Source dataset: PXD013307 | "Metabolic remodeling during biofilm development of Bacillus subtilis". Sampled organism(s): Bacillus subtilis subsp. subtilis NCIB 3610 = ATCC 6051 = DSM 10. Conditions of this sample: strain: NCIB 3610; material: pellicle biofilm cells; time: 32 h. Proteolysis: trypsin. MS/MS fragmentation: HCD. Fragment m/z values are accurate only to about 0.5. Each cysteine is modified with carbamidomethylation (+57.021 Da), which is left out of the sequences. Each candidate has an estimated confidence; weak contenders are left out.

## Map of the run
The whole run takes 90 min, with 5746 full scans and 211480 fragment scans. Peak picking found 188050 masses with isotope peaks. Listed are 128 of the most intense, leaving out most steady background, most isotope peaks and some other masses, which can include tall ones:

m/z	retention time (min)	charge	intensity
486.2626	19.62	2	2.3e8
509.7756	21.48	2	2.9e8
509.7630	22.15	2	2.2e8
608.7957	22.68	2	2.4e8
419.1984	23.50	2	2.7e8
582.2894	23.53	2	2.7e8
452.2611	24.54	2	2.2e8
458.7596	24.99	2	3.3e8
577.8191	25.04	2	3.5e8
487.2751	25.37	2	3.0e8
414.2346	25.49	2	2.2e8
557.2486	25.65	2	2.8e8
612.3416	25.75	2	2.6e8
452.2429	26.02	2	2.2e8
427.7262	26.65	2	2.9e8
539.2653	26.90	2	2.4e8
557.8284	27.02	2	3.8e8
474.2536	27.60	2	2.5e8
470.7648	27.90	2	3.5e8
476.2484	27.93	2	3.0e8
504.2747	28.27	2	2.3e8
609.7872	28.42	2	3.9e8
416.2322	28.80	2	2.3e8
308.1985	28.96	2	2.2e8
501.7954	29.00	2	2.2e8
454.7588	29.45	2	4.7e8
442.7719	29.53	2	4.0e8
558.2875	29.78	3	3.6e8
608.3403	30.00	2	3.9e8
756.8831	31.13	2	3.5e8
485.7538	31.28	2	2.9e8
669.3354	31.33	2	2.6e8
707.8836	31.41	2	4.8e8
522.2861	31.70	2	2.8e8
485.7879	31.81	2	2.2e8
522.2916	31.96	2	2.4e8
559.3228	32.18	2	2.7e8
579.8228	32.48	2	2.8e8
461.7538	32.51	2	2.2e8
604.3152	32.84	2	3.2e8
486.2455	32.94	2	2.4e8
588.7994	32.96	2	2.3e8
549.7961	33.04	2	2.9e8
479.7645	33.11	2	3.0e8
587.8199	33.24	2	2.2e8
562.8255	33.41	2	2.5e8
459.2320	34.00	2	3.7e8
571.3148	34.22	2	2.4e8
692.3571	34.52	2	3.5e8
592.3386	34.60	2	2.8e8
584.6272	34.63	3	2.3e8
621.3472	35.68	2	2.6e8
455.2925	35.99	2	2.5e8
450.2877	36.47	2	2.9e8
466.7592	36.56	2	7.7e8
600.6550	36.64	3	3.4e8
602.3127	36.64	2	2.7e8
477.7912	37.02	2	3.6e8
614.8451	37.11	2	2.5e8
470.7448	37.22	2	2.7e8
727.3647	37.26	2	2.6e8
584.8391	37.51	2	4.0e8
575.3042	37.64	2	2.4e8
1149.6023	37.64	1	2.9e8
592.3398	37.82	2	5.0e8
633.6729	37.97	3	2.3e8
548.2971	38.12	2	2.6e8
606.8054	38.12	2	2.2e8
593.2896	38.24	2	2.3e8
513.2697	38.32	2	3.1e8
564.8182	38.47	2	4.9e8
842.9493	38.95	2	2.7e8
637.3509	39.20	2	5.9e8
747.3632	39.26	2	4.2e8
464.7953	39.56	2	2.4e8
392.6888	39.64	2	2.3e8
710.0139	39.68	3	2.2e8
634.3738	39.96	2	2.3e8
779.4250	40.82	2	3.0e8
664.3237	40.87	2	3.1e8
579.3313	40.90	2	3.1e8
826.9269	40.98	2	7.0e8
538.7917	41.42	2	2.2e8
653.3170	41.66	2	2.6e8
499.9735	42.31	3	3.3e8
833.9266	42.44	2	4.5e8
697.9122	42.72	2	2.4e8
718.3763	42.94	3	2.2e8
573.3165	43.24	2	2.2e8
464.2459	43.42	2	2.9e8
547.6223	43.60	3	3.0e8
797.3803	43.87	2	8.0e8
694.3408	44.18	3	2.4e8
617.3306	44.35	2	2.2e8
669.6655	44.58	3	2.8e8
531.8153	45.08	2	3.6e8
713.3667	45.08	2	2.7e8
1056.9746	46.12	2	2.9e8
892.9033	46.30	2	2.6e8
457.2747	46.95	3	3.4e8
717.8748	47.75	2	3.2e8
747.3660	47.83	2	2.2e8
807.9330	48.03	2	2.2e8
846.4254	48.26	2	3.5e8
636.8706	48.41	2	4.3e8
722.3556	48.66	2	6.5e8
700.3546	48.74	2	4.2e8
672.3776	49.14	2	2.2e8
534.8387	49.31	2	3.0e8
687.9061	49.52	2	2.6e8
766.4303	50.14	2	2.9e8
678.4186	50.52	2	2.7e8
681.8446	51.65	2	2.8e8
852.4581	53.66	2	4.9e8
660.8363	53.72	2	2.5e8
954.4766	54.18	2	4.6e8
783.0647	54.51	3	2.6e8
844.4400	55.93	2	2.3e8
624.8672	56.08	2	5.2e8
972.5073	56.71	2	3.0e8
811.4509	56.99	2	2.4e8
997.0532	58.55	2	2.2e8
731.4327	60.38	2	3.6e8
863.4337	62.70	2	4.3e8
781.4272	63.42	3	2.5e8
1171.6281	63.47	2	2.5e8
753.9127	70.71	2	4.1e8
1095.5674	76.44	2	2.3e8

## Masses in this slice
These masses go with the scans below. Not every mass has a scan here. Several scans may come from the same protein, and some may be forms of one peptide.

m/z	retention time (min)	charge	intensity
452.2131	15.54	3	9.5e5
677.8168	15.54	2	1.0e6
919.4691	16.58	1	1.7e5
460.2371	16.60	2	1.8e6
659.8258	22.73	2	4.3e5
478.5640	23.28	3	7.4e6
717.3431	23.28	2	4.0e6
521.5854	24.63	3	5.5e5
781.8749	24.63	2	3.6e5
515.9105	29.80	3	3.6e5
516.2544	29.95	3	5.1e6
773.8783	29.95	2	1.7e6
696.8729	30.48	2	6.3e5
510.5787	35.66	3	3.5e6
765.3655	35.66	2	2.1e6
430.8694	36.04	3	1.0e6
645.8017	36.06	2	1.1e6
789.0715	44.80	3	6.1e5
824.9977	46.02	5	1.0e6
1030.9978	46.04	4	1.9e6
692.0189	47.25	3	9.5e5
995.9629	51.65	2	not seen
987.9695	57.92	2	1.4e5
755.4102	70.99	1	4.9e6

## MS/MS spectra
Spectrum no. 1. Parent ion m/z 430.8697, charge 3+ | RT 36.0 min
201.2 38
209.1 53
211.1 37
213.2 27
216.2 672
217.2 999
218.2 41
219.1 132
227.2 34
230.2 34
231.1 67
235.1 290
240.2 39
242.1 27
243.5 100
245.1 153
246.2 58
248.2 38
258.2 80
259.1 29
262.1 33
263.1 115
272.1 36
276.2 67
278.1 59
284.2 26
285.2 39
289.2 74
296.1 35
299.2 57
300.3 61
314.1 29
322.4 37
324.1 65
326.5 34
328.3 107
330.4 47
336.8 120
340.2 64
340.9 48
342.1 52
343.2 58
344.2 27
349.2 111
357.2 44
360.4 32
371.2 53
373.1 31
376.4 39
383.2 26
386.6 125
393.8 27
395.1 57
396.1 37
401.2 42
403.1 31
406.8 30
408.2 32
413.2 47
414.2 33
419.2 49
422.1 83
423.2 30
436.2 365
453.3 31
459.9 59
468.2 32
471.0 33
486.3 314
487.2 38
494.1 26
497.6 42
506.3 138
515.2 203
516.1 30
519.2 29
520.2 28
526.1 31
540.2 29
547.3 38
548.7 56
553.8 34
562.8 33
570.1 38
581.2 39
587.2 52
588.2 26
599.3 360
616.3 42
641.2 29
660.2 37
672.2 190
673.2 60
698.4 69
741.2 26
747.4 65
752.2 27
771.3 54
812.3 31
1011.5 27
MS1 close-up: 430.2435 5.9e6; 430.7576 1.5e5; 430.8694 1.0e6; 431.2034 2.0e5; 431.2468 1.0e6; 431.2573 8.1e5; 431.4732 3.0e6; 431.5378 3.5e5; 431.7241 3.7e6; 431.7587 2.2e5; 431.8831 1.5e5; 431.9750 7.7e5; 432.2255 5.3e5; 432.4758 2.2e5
Best candidate: DEQFVWHAMK, probability 0.99
Protein: Uncharacterized aminotransferase YhxA (yhxA, P33189)
Peaks accounted for:
217.2 a2
243.5 y4(2+)
245.1 b2
258.2 y6(3+)
278.1 y2
336.8 y5(2+)
349.2 y3
373.1 b3
386.6 y6(2+) or y9-H2O(3+)
486.3 y4
487.2 y4 isotope
672.2 y5
673.2 y5 isotope
771.3 y6

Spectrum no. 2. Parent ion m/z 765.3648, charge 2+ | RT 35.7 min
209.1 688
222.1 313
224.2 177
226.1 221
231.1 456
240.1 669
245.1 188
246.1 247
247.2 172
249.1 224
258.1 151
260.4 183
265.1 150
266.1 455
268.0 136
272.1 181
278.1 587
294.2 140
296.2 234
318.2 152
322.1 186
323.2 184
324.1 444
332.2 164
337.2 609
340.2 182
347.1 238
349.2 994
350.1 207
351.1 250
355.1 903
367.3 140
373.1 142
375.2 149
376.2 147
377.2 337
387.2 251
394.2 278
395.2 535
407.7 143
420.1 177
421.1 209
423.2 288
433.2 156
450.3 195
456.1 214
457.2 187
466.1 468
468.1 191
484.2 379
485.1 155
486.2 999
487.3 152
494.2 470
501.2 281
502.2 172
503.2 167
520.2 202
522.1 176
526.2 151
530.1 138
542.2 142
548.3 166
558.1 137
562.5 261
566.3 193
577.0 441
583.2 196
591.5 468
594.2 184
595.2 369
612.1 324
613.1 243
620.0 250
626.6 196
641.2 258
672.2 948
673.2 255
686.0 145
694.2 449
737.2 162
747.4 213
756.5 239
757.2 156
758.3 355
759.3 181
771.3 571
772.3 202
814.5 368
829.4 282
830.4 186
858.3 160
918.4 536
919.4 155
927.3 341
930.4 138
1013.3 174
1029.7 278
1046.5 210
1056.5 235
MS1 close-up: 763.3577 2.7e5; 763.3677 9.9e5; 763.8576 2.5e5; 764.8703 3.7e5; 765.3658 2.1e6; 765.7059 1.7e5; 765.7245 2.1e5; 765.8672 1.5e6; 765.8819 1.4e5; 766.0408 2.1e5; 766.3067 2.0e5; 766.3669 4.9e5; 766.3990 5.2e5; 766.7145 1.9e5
Against scan 1, this peptide measures about 239.13 Da heavier. The peaks in common include that scan's y2, y3, y4, y5 and y6. Moved by the same mass: that scan's b2 to 484.2 (b4 here), b3 to 612.1 (b5 here).
Best candidate: (pyro)-QKDEQFVWHAMK, probability 0.99
Protein: Uncharacterized aminotransferase YhxA (yhxA, P33189)
Peaks accounted for:
222.1 b2-H2O
240.1 b2
278.1 y2
332.2 y3-NH3
337.2 b3-H2O
349.2 y3
350.1 y3 isotope
355.1 b3
466.1 b4-H2O
484.2 b4
485.1 b4 isotope
486.2 y4
487.3 y4 isotope
594.2 b5-H2O
595.2 b5-NH3
612.1 b5
672.2 y5
673.2 y5 isotope
756.5 precursor-H2O(2+)
771.3 y6
772.3 y6 isotope
918.4 y7
919.4 y7 isotope
1046.5 y8

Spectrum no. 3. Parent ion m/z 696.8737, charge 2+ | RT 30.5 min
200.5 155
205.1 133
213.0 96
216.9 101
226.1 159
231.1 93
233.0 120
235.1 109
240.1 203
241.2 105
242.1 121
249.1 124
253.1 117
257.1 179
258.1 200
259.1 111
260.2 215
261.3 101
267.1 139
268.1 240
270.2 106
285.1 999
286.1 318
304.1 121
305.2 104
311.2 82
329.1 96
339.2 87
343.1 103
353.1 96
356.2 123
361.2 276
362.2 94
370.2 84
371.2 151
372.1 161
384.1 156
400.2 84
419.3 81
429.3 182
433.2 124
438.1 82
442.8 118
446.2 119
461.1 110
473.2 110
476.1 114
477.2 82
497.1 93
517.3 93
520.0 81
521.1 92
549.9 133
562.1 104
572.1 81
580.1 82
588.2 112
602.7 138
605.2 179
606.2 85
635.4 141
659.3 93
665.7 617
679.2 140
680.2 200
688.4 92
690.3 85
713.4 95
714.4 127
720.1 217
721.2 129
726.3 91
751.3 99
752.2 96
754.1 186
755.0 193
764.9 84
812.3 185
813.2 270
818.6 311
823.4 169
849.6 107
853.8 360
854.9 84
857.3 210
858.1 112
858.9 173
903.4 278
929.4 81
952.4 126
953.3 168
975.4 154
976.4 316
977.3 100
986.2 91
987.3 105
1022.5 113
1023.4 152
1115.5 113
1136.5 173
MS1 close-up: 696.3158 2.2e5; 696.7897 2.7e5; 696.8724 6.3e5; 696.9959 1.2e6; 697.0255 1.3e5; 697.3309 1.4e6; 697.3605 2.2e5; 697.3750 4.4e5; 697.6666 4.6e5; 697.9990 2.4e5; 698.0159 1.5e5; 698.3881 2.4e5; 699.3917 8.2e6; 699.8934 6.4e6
Best candidate: KELAEAAYEQLK, probability 0.90
Protein: Uncharacterized aminotransferase YhxA (yhxA, P33189)
Peaks accounted for:
240.1 b2-H2O
258.1 b2
260.2 y2
343.1 a3
353.1 b3-H2O
370.2 y3-H2O
371.2 b3
517.3 y4
680.2 y5
713.4 b7
751.3 y6
1022.5 y9
1115.5 b10-H2O

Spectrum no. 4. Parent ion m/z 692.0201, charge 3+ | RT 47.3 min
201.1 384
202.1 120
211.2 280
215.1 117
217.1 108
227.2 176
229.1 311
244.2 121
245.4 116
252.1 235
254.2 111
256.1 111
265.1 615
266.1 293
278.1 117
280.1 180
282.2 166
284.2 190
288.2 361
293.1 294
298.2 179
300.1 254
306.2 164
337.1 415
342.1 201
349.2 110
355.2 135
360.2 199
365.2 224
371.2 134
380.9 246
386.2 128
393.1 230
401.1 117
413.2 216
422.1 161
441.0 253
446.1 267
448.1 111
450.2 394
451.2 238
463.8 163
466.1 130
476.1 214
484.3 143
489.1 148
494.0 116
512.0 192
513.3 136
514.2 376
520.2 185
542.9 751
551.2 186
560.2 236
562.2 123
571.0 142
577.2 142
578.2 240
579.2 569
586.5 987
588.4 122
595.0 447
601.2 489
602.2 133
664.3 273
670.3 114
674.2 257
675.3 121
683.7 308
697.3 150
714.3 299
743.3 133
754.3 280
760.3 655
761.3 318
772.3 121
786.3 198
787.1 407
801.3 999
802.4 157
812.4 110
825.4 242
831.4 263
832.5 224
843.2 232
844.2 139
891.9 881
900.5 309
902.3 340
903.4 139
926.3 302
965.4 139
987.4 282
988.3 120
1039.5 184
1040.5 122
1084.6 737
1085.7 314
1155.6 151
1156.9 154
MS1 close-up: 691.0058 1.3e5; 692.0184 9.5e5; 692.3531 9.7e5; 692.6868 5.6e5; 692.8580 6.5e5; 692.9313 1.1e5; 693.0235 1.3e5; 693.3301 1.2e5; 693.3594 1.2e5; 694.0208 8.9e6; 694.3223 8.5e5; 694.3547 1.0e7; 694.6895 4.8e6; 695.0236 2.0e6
Best candidate: YEPLSQGFLHAAPPDIYR, probability 0.99
Protein: Uncharacterized aminotransferase YhxA (yhxA, P33189)
Peaks accounted for:
265.1 a2
293.1 b2
520.2 y9(2+)
595.0 y16(3+)
743.3 y6-NH3 or y13(2+)
760.3 y6
761.3 y6 isotope
786.3 y14(2+)
812.4 b15(2+)
831.4 y7
843.2 y15(2+)
891.9 y16(2+)
902.3 y8
903.4 y8 isotope
1039.5 y9
1040.5 y9 isotope

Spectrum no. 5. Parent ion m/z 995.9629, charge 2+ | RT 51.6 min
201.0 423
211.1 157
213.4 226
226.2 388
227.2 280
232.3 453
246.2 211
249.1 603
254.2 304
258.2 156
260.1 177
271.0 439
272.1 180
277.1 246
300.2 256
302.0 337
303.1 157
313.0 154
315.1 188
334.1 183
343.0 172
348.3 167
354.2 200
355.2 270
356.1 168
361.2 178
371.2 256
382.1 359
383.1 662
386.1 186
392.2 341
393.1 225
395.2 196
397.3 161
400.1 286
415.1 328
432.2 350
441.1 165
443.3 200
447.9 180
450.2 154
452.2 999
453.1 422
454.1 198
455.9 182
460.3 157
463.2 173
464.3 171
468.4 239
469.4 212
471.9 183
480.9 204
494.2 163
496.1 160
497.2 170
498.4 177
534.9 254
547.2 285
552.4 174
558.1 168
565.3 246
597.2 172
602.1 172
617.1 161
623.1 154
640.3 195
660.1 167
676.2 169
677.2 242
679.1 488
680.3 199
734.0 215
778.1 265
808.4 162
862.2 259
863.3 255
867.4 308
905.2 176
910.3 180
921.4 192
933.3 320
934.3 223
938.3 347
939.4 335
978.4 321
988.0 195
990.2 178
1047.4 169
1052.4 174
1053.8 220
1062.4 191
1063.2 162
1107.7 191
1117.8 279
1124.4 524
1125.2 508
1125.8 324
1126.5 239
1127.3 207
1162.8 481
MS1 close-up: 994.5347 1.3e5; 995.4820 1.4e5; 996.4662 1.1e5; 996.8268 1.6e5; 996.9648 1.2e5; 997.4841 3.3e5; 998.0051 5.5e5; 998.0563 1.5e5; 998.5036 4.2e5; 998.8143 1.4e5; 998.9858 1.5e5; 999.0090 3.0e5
Best candidate: YLDAM(ox)SGLWCVNIGYGR, probability 0.99
Protein: Uncharacterized aminotransferase YhxA (yhxA, P33189)
Peaks accounted for:
232.3 y2
249.1 a2
277.1 b2
392.2 b3
395.2 y3
452.2 y4
453.1 y4 isotope
463.2 b4
547.2 y5-H2O
565.3 y5
679.1 y6 or b6-H2O
867.4 b8
938.3 y8
1124.4 y9

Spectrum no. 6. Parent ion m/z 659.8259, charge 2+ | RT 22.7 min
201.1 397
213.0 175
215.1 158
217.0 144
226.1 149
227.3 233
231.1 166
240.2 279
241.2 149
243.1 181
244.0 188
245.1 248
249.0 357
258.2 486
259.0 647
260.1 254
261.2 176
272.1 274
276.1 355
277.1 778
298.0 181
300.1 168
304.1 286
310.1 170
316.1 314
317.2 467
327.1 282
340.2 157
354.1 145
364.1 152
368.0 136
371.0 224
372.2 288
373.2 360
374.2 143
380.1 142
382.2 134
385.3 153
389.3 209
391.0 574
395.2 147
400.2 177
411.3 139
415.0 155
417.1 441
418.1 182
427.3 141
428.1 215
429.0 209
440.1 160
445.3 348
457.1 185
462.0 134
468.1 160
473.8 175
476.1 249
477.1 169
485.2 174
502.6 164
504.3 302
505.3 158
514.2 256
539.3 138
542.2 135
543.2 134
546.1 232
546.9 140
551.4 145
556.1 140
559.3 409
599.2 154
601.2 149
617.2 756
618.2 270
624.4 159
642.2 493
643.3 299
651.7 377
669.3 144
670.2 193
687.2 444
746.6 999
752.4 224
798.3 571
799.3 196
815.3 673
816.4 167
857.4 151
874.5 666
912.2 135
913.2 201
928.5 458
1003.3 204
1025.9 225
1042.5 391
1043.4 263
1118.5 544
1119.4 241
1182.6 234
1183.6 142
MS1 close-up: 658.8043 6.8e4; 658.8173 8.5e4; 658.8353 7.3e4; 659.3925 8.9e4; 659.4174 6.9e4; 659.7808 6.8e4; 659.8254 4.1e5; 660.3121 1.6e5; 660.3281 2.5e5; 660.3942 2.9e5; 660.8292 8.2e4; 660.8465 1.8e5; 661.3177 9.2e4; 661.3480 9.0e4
Best candidate: M(ox)ENIQQNQGLK, probability 0.99
Protein: Uncharacterized aminotransferase YhxA (yhxA, P33189)
Peaks accounted for:
243.1 y2-NH3
249.0 a2
259.0 b2-H2O
277.1 b2
317.2 y3
391.0 b3
427.3 y4-H2O
445.3 y4
476.1 a4
504.3 b4
559.3 y5
687.2 y6
815.3 y7
816.4 y7 isotope
874.5 b7
928.5 y8
1042.5 y9
1043.4 y9 isotope

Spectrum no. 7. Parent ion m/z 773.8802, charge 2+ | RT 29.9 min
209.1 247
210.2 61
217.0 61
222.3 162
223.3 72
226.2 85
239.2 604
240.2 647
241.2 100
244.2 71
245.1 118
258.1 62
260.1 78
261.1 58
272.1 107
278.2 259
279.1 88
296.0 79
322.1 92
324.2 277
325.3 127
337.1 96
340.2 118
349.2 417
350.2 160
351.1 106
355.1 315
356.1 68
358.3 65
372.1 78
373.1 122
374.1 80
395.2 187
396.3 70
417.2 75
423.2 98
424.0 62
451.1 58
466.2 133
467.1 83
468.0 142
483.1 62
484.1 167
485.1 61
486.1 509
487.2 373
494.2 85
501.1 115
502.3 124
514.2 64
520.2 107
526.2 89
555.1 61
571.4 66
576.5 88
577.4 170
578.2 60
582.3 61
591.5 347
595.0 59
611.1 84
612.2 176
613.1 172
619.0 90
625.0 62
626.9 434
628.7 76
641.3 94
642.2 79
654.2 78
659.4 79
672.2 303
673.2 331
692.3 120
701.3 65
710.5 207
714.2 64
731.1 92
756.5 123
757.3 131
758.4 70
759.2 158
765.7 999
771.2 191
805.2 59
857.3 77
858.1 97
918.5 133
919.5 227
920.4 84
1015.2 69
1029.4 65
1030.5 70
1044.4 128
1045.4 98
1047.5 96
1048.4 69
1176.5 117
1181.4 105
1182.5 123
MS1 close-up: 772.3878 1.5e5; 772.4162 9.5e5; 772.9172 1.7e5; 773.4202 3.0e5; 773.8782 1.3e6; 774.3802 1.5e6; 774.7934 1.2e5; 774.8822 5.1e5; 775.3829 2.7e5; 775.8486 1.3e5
Relative to scan 2, this peptide measures about 17.03 Da heavier. The peaks in common include scan 2's y2, y3, y4, y5, y6 and y7. Moved by the same mass: scan 2's b3 to 372.1, b4 to 501.1.
Best candidate: QKDEQFVWHAMK, probability 0.99
Protein: Uncharacterized aminotransferase YhxA (yhxA, P33189)
Peaks accounted for:
239.2 b2-H2O
260.1 y2-H2O
278.2 y2
349.2 y3
355.1 b3-NH3
356.1 b3-NH3 isotope
372.1 b3
483.1 b4-H2O
484.1 b4-NH3
485.1 b4-NH3 isotope
486.1 y4
501.1 b4
611.1 b5-H2O
612.2 b5-NH3
654.2 y5-H2O
672.2 y5
759.2 b6-NH3
765.7 precursor-NH3(2+)
771.2 y6
857.3 b7-H2O
918.5 y7
1029.4 y8-NH3
1044.4 b8-NH3
1045.4 b8-NH3 isotope
1181.4 b9-NH3

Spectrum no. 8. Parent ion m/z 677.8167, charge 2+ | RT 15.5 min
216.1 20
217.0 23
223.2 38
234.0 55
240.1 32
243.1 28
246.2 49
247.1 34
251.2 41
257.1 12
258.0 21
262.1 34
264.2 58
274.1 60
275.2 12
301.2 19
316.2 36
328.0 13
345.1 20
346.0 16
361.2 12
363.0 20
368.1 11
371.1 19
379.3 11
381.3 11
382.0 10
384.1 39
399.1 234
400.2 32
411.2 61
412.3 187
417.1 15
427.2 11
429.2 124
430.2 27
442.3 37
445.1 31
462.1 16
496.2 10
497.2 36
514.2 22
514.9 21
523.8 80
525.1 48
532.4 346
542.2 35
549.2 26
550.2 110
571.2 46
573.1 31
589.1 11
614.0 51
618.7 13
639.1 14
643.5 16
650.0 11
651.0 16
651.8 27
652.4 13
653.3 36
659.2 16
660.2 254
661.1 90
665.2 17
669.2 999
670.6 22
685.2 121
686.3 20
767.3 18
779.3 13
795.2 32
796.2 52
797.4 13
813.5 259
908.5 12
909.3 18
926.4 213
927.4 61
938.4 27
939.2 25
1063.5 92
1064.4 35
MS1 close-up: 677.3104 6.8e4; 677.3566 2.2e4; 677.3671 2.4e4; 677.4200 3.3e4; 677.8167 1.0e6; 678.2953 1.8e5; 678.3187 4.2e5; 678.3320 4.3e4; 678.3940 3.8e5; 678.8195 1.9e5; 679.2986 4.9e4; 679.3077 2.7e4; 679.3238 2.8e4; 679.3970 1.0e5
Best candidate: QYHLQNGDHSR, probability 0.99
Protein: Uncharacterized aminotransferase YhxA (yhxA, P33189)
Peaks accounted for:
262.1 y2
264.2 a2
274.1 b2-H2O
399.1 y3
400.2 y3 isotope
411.2 b3-H2O
412.3 b3-NH3 or b7-H2O(2+)
429.2 b3
430.2 b3 isotope
497.2 y4-NH3
525.1 b4-NH3
532.4 y9(2+)
542.2 b4
571.2 y5
653.3 b5-NH3
669.2 precursor-H2O(2+)
685.2 y6
686.3 y6 isotope
795.2 y7-H2O
926.4 y8
927.4 y8 isotope
938.4 b8-H2O
1063.5 y9
1064.4 y9 isotope

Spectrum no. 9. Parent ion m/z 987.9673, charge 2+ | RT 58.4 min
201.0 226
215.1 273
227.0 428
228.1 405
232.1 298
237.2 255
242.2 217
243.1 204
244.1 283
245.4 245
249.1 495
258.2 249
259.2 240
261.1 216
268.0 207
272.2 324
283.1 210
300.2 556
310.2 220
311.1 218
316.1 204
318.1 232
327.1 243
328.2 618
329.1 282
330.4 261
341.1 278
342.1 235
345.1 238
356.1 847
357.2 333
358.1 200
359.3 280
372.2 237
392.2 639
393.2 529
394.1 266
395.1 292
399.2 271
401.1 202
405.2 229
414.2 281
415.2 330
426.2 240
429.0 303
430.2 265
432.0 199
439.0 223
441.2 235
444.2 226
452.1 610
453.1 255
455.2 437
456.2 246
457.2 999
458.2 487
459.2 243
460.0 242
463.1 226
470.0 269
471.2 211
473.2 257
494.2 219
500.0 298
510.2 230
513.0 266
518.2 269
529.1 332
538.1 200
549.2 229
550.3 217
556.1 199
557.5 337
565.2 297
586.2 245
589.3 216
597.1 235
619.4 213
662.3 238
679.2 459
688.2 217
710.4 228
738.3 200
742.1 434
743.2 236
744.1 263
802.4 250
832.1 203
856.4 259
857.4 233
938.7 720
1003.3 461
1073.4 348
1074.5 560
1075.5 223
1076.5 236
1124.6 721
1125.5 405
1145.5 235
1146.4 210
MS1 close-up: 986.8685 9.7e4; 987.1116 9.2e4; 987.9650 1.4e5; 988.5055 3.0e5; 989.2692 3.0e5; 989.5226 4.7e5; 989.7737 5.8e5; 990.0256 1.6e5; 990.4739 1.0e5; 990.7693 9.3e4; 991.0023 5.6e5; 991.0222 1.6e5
Against scan 5, the neutral mass is about 15.99 Da lighter. The peaks in common include scan 5's b3, b4, y2, y3, y4, y5, y8 and y9.
Best candidate: YLDAMSGLWCVNIGYGR, probability 0.99
Protein: Uncharacterized aminotransferase YhxA (yhxA, P33189)
Peaks accounted for:
215.1 y2-NH3
232.1 y2
249.1 a2
392.2 b3
395.1 y3
452.1 y4
453.1 y4 isotope
463.1 b4
565.2 y5
619.4 y10(2+)
662.3 y6-NH3
679.2 y6
738.3 b7
938.7 y8
1124.6 y9
1125.5 y9 isotope

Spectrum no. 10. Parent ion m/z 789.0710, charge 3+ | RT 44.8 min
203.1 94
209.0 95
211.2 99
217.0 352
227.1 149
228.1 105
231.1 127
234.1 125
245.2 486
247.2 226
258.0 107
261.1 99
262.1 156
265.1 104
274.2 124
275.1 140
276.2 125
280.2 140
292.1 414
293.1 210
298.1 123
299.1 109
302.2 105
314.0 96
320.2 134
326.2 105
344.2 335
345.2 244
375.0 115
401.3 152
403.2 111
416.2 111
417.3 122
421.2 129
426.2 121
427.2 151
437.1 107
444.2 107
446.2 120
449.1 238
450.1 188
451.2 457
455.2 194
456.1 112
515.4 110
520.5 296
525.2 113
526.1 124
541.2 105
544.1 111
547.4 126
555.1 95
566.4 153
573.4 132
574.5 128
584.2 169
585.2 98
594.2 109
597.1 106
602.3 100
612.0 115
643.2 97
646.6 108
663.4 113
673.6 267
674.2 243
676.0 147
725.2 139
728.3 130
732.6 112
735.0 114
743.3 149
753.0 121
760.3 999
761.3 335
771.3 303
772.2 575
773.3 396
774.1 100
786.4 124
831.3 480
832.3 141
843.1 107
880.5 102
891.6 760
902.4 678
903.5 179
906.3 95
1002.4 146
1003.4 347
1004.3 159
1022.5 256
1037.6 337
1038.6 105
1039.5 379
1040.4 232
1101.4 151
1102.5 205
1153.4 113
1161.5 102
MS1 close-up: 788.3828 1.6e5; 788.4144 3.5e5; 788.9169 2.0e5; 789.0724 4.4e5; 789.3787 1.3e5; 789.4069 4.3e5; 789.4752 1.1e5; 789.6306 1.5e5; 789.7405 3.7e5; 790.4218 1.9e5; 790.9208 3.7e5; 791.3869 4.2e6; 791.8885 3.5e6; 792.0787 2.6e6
Against scan 4, the neutral mass is about 291.15 Da heavier. The peaks in common include scan 4's y6, y7, y8, y9, y14(2+) and y16(2+). Shifted by that mass: that scan's b2 to 584.2 (b4 here).
Best candidate: YKYEPLSQGFLHAAPPDIYR, probability 0.99
Protein: Uncharacterized aminotransferase YhxA (yhxA, P33189)
Peaks accounted for:
275.1 b2-NH3
292.1 b2
320.2 y2-H2O
427.2 a3
437.1 b3-H2O
451.2 y3
455.2 b3
584.2 b4
663.4 y5
743.3 y6-NH3 or y13(2+)
760.3 y6
761.3 y6 isotope
786.4 y14(2+)
831.3 y7
832.3 y7 isotope
843.1 y15(2+) or b15-H2O(2+)
891.6 y16(2+)
902.4 y8
903.5 y8 isotope
1022.5 y9-NH3
1037.6 y18(2+)
1039.5 y9
1040.4 y9 isotope

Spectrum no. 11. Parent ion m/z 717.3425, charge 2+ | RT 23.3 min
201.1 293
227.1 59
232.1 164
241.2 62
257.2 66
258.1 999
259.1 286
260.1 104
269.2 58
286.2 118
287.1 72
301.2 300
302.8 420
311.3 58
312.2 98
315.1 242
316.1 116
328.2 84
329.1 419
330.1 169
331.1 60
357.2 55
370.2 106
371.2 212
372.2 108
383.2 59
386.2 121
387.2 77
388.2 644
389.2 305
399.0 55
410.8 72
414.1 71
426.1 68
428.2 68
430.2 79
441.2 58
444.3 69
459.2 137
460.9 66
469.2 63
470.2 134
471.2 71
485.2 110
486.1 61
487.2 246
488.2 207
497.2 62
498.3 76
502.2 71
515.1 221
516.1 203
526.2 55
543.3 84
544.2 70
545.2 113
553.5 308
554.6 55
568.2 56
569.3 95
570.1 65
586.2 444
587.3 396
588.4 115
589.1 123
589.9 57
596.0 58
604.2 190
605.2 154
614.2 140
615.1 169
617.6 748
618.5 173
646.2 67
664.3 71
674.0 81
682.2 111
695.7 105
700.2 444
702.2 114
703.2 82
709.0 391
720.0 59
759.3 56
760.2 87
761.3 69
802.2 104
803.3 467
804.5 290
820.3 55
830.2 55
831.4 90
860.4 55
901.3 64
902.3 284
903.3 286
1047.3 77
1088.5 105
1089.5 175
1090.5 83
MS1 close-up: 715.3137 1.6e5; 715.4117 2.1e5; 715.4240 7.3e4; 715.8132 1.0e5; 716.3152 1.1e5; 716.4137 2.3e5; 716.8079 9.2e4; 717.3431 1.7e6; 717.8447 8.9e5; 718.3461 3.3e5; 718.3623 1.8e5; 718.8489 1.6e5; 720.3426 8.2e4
Best candidate: AEGAWVTDTDGRR, probability 0.99
Protein: Uncharacterized aminotransferase YhxA (yhxA, P33189)
Peaks accounted for:
201.1 b2
258.1 b3
329.1 b4
370.2 y3-H2O
371.2 y3-NH3
388.2 y3
410.8 y7(2+)
487.2 a5
497.2 b5-H2O
515.1 b5
553.5 y9(2+)
586.2 y5-H2O or a6
604.2 y5
614.2 b6
617.6 y11(2+)
702.2 y6-NH3
803.3 y7-NH3
804.5 y7-NH3 isotope
820.3 y7
830.2 b8
901.3 y8-H2O
903.3 a9
1088.5 y9-NH3

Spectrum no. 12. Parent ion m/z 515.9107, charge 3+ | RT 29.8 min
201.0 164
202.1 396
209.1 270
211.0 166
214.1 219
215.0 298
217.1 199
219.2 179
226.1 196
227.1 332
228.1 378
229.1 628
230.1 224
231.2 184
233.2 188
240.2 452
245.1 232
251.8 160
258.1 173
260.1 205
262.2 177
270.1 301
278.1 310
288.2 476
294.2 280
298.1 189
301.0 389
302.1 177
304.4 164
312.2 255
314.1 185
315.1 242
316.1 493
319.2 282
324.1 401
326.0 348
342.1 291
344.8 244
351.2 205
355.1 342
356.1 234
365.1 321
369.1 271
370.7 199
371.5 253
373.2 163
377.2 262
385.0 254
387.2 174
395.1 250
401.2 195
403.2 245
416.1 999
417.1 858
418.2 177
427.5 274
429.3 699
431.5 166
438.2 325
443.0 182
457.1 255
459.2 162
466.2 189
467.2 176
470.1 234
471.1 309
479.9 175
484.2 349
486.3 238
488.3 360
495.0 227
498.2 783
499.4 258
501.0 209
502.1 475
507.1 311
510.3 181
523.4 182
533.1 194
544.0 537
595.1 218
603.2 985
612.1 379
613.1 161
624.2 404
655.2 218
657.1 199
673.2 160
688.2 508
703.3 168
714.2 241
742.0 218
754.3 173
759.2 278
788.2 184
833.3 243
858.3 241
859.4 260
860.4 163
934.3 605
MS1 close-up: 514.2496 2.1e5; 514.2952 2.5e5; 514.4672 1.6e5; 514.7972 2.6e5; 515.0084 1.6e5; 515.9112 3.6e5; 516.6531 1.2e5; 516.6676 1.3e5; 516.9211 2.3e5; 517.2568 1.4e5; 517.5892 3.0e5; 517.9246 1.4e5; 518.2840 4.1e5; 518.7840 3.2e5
Compared with scan 2, this peptide measures about 16.00 Da heavier. Shared peaks include scan 2's b2, b3 and b5. Shifted by that mass: that scan's y3 to 365.1, y4 to 502.1, y5 to 688.2, y7 to 934.3.
Best candidate: (pyro)-QKDEQFVWHAM(ox)K, probability 0.99
Protein: Uncharacterized aminotransferase YhxA (yhxA, P33189)
Peaks accounted for:
240.2 b2
355.1 b3
365.1 y3
502.1 y4
595.1 b5-NH3
612.1 b5
613.1 b5 isotope
688.2 y5
759.2 b6
858.3 b7
934.3 y7

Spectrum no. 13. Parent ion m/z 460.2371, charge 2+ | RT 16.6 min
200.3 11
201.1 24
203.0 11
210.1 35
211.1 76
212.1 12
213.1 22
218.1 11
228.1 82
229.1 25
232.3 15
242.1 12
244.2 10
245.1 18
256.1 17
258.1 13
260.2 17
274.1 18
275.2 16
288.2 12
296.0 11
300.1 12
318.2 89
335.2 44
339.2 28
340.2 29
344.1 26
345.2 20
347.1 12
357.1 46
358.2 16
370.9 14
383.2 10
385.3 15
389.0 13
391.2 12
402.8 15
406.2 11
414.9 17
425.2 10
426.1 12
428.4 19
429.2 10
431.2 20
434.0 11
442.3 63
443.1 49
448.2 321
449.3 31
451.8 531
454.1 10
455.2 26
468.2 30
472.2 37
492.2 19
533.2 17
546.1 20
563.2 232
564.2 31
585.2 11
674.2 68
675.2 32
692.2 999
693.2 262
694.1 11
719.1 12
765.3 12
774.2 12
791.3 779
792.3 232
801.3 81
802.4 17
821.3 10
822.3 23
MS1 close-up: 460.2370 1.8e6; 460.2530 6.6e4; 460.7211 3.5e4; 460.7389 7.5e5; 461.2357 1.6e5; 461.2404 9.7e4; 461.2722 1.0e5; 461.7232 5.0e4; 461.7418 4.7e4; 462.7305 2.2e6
Best candidate: KVEDICR, probability 0.99
Protein: Uncharacterized aminotransferase YhxA (yhxA, P33189)
Peaks accounted for:
210.1 b2-H2O
211.1 b2-NH3
228.1 b2
318.2 y2-NH3
335.2 y2
339.2 b3-H2O
340.2 b3-NH3
357.1 b3
358.2 b3 isotope
448.2 y3
449.3 y3 isotope
455.2 b4-NH3
472.2 b4
563.2 y4
564.2 y4 isotope
674.2 y5-H2O
692.2 y5
693.2 y5 isotope
791.3 y6
792.3 y6 isotope

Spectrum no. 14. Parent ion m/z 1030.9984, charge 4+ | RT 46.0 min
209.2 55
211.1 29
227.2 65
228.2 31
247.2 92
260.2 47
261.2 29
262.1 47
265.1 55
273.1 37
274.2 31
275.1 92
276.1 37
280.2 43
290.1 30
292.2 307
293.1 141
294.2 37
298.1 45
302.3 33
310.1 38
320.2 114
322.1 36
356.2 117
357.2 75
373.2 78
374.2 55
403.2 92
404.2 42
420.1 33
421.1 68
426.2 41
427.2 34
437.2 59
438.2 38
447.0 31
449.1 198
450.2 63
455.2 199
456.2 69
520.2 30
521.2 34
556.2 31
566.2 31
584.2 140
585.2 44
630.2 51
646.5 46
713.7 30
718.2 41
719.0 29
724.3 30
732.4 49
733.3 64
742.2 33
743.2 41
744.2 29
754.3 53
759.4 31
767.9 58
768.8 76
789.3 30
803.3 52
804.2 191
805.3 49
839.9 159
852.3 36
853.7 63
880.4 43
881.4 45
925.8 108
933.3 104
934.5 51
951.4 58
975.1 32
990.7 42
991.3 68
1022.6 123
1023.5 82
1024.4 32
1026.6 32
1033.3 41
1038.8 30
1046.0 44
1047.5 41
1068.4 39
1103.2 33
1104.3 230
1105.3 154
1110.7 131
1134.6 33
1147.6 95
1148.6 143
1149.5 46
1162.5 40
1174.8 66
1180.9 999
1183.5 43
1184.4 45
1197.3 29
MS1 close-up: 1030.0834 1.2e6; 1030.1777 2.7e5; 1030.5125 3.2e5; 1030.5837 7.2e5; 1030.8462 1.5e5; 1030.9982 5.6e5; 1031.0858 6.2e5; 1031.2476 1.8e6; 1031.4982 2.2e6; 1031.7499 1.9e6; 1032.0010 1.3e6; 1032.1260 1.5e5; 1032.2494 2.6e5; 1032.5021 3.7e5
Relative to scan 10, this peptide measures about 1755.77 Da heavier. Recurring here: scan 10's b2, b3 and b4.
Best candidate: YKYEPLSQGFLHAAPPDIYRNPDDADTLESANEIDR, probability 0.99
Protein: Uncharacterized aminotransferase YhxA (yhxA, P33189)
Peaks accounted for:
275.1 b2-NH3
290.1 y2
292.2 b2
403.2 y3
455.2 b3
456.2 b3 isotope
584.2 b4
585.2 b4 isotope
804.2 y7
805.3 y7 isotope
881.4 b7
933.3 y8
1104.3 y19(2+)
1147.6 y10

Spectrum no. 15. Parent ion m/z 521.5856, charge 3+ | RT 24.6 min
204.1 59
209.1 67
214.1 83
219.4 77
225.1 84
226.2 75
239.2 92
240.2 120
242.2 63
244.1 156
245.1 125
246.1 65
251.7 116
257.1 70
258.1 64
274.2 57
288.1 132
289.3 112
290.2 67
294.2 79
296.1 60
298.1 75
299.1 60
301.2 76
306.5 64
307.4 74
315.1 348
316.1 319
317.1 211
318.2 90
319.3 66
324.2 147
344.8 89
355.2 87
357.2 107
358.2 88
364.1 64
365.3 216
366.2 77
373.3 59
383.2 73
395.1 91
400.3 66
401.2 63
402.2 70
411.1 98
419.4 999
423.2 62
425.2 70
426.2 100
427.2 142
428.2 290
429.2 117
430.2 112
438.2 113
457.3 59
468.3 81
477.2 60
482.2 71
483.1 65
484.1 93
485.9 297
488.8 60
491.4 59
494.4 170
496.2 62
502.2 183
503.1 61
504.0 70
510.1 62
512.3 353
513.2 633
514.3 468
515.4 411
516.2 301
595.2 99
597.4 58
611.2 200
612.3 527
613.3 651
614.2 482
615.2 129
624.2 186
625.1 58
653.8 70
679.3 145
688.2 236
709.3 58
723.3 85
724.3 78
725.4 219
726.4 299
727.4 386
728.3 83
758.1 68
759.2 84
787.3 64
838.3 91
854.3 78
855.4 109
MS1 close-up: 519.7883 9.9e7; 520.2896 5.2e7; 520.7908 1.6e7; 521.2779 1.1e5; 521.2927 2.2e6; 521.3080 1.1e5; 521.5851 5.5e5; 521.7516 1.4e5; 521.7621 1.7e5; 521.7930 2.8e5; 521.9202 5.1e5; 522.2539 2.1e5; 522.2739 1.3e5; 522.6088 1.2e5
Against scan 7, the neutral mass is about 15.99 Da heavier. Moved by the same mass: that scan's y2 to 294.2, y3 to 365.3, y4 to 502.2, y5 to 688.2, y6 to 787.3.
Best candidate: QKDEQFVWHAM(ox)K, probability 0.99
Protein: Uncharacterized aminotransferase YhxA (yhxA, P33189)
Peaks accounted for:
239.2 b2-H2O
257.1 b2
294.2 y2
315.1 b5(2+)
344.8 y5(2+)
355.2 b3-NH3 or y8(3+)
365.3 y3
366.2 y3 isotope
438.2 b7(2+)
484.1 b4-NH3 or y4-H2O
502.2 y4
503.1 y4 isotope
611.2 b5-H2O
612.3 b5-NH3
653.8 y10(2+)
688.2 y5
787.3 y6

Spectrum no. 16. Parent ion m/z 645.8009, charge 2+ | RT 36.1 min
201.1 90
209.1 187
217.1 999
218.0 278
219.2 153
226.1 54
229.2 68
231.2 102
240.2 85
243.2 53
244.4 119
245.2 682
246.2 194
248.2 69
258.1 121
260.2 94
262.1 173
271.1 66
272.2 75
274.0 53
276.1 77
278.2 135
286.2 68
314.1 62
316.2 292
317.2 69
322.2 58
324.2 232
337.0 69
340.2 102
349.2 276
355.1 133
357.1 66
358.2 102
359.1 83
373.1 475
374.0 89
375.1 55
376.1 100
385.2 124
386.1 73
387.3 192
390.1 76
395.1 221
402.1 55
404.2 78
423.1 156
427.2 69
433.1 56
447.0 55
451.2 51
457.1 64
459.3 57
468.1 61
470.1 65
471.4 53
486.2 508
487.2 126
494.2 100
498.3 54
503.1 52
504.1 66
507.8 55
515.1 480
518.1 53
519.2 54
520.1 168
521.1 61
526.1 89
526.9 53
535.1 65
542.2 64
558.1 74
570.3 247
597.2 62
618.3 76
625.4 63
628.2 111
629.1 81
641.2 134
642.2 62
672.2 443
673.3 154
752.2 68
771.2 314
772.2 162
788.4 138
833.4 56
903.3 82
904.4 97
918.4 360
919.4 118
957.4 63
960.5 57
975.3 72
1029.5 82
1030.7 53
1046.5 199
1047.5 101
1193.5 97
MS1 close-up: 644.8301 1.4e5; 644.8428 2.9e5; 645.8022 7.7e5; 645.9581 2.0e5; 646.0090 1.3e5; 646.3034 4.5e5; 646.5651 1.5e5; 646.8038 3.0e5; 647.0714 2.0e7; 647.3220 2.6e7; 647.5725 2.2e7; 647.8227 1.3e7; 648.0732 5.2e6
Same neutral mass as scan 1, in a different charge state and at about the same time. Shared peaks include scan 1's b2, b3, y2, y3, y4, y5 and y6.
Best candidate: DEQFVWHAMK, probability 0.99
Protein: Uncharacterized aminotransferase YhxA (yhxA, P33189)
Peaks accounted for:
217.1 a2
245.2 b2
260.2 y2-H2O
278.2 y2
349.2 y3
355.1 b3-H2O
373.1 b3
374.0 b3 isotope
468.1 y4-H2O
486.2 y4
487.2 y4 isotope
503.1 b4-NH3
520.1 b4
521.1 b4 isotope
672.2 y5
673.3 y5 isotope
771.2 y6
772.2 y6 isotope
788.4 b6-NH3
918.4 y7
919.4 y7 isotope
1046.5 y8
1047.5 y8 isotope

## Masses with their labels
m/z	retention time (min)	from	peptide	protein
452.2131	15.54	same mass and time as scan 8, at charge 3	QYHLQNGDHSR	yhxA
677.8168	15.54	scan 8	QYHLQNGDHSR	yhxA
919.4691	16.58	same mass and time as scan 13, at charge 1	KVEDICR	yhxA
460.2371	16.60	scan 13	KVEDICR	yhxA
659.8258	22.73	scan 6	M(ox)ENIQQNQGLK	yhxA
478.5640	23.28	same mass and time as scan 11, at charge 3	AEGAWVTDTDGRR	yhxA
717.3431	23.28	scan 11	AEGAWVTDTDGRR	yhxA
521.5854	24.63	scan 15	QKDEQFVWHAM(ox)K	yhxA
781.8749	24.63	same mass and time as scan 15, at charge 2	QKDEQFVWHAM(ox)K	yhxA
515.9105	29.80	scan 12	(pyro)-QKDEQFVWHAM(ox)K	yhxA
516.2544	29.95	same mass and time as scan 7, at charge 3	QKDEQFVWHAMK	yhxA
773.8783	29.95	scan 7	QKDEQFVWHAMK	yhxA
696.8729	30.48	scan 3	KELAEAAYEQLK	yhxA
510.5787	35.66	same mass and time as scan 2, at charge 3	(pyro)-QKDEQFVWHAMK	yhxA
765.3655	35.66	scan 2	(pyro)-QKDEQFVWHAMK	yhxA
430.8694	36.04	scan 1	DEQFVWHAMK	yhxA
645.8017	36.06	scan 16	DEQFVWHAMK	yhxA
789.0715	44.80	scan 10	YKYEPLSQGFLHAAPPDIYR	yhxA
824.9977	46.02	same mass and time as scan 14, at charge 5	YKYEPLSQGFLHAAPPDIYRNPDDADTLESANEIDR	yhxA
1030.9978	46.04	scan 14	YKYEPLSQGFLHAAPPDIYRNPDDADTLESANEIDR	yhxA
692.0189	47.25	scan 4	YEPLSQGFLHAAPPDIYR	yhxA
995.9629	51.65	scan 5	YLDAM(ox)SGLWCVNIGYGR	yhxA
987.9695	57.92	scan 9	YLDAMSGLWCVNIGYGR	yhxA
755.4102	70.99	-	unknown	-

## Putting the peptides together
- Scans 1, 2, 3, 4, 5, 6, 7, 8, 9, 10, 11, 12, 13, 14, 15 and 16: 11 peptides of Uncharacterized aminotransferase YhxA (yhxA, P33189). These scans cover residues 6-28, 41-82, 132-142, 170-205 and 239-245 of its 450 residues.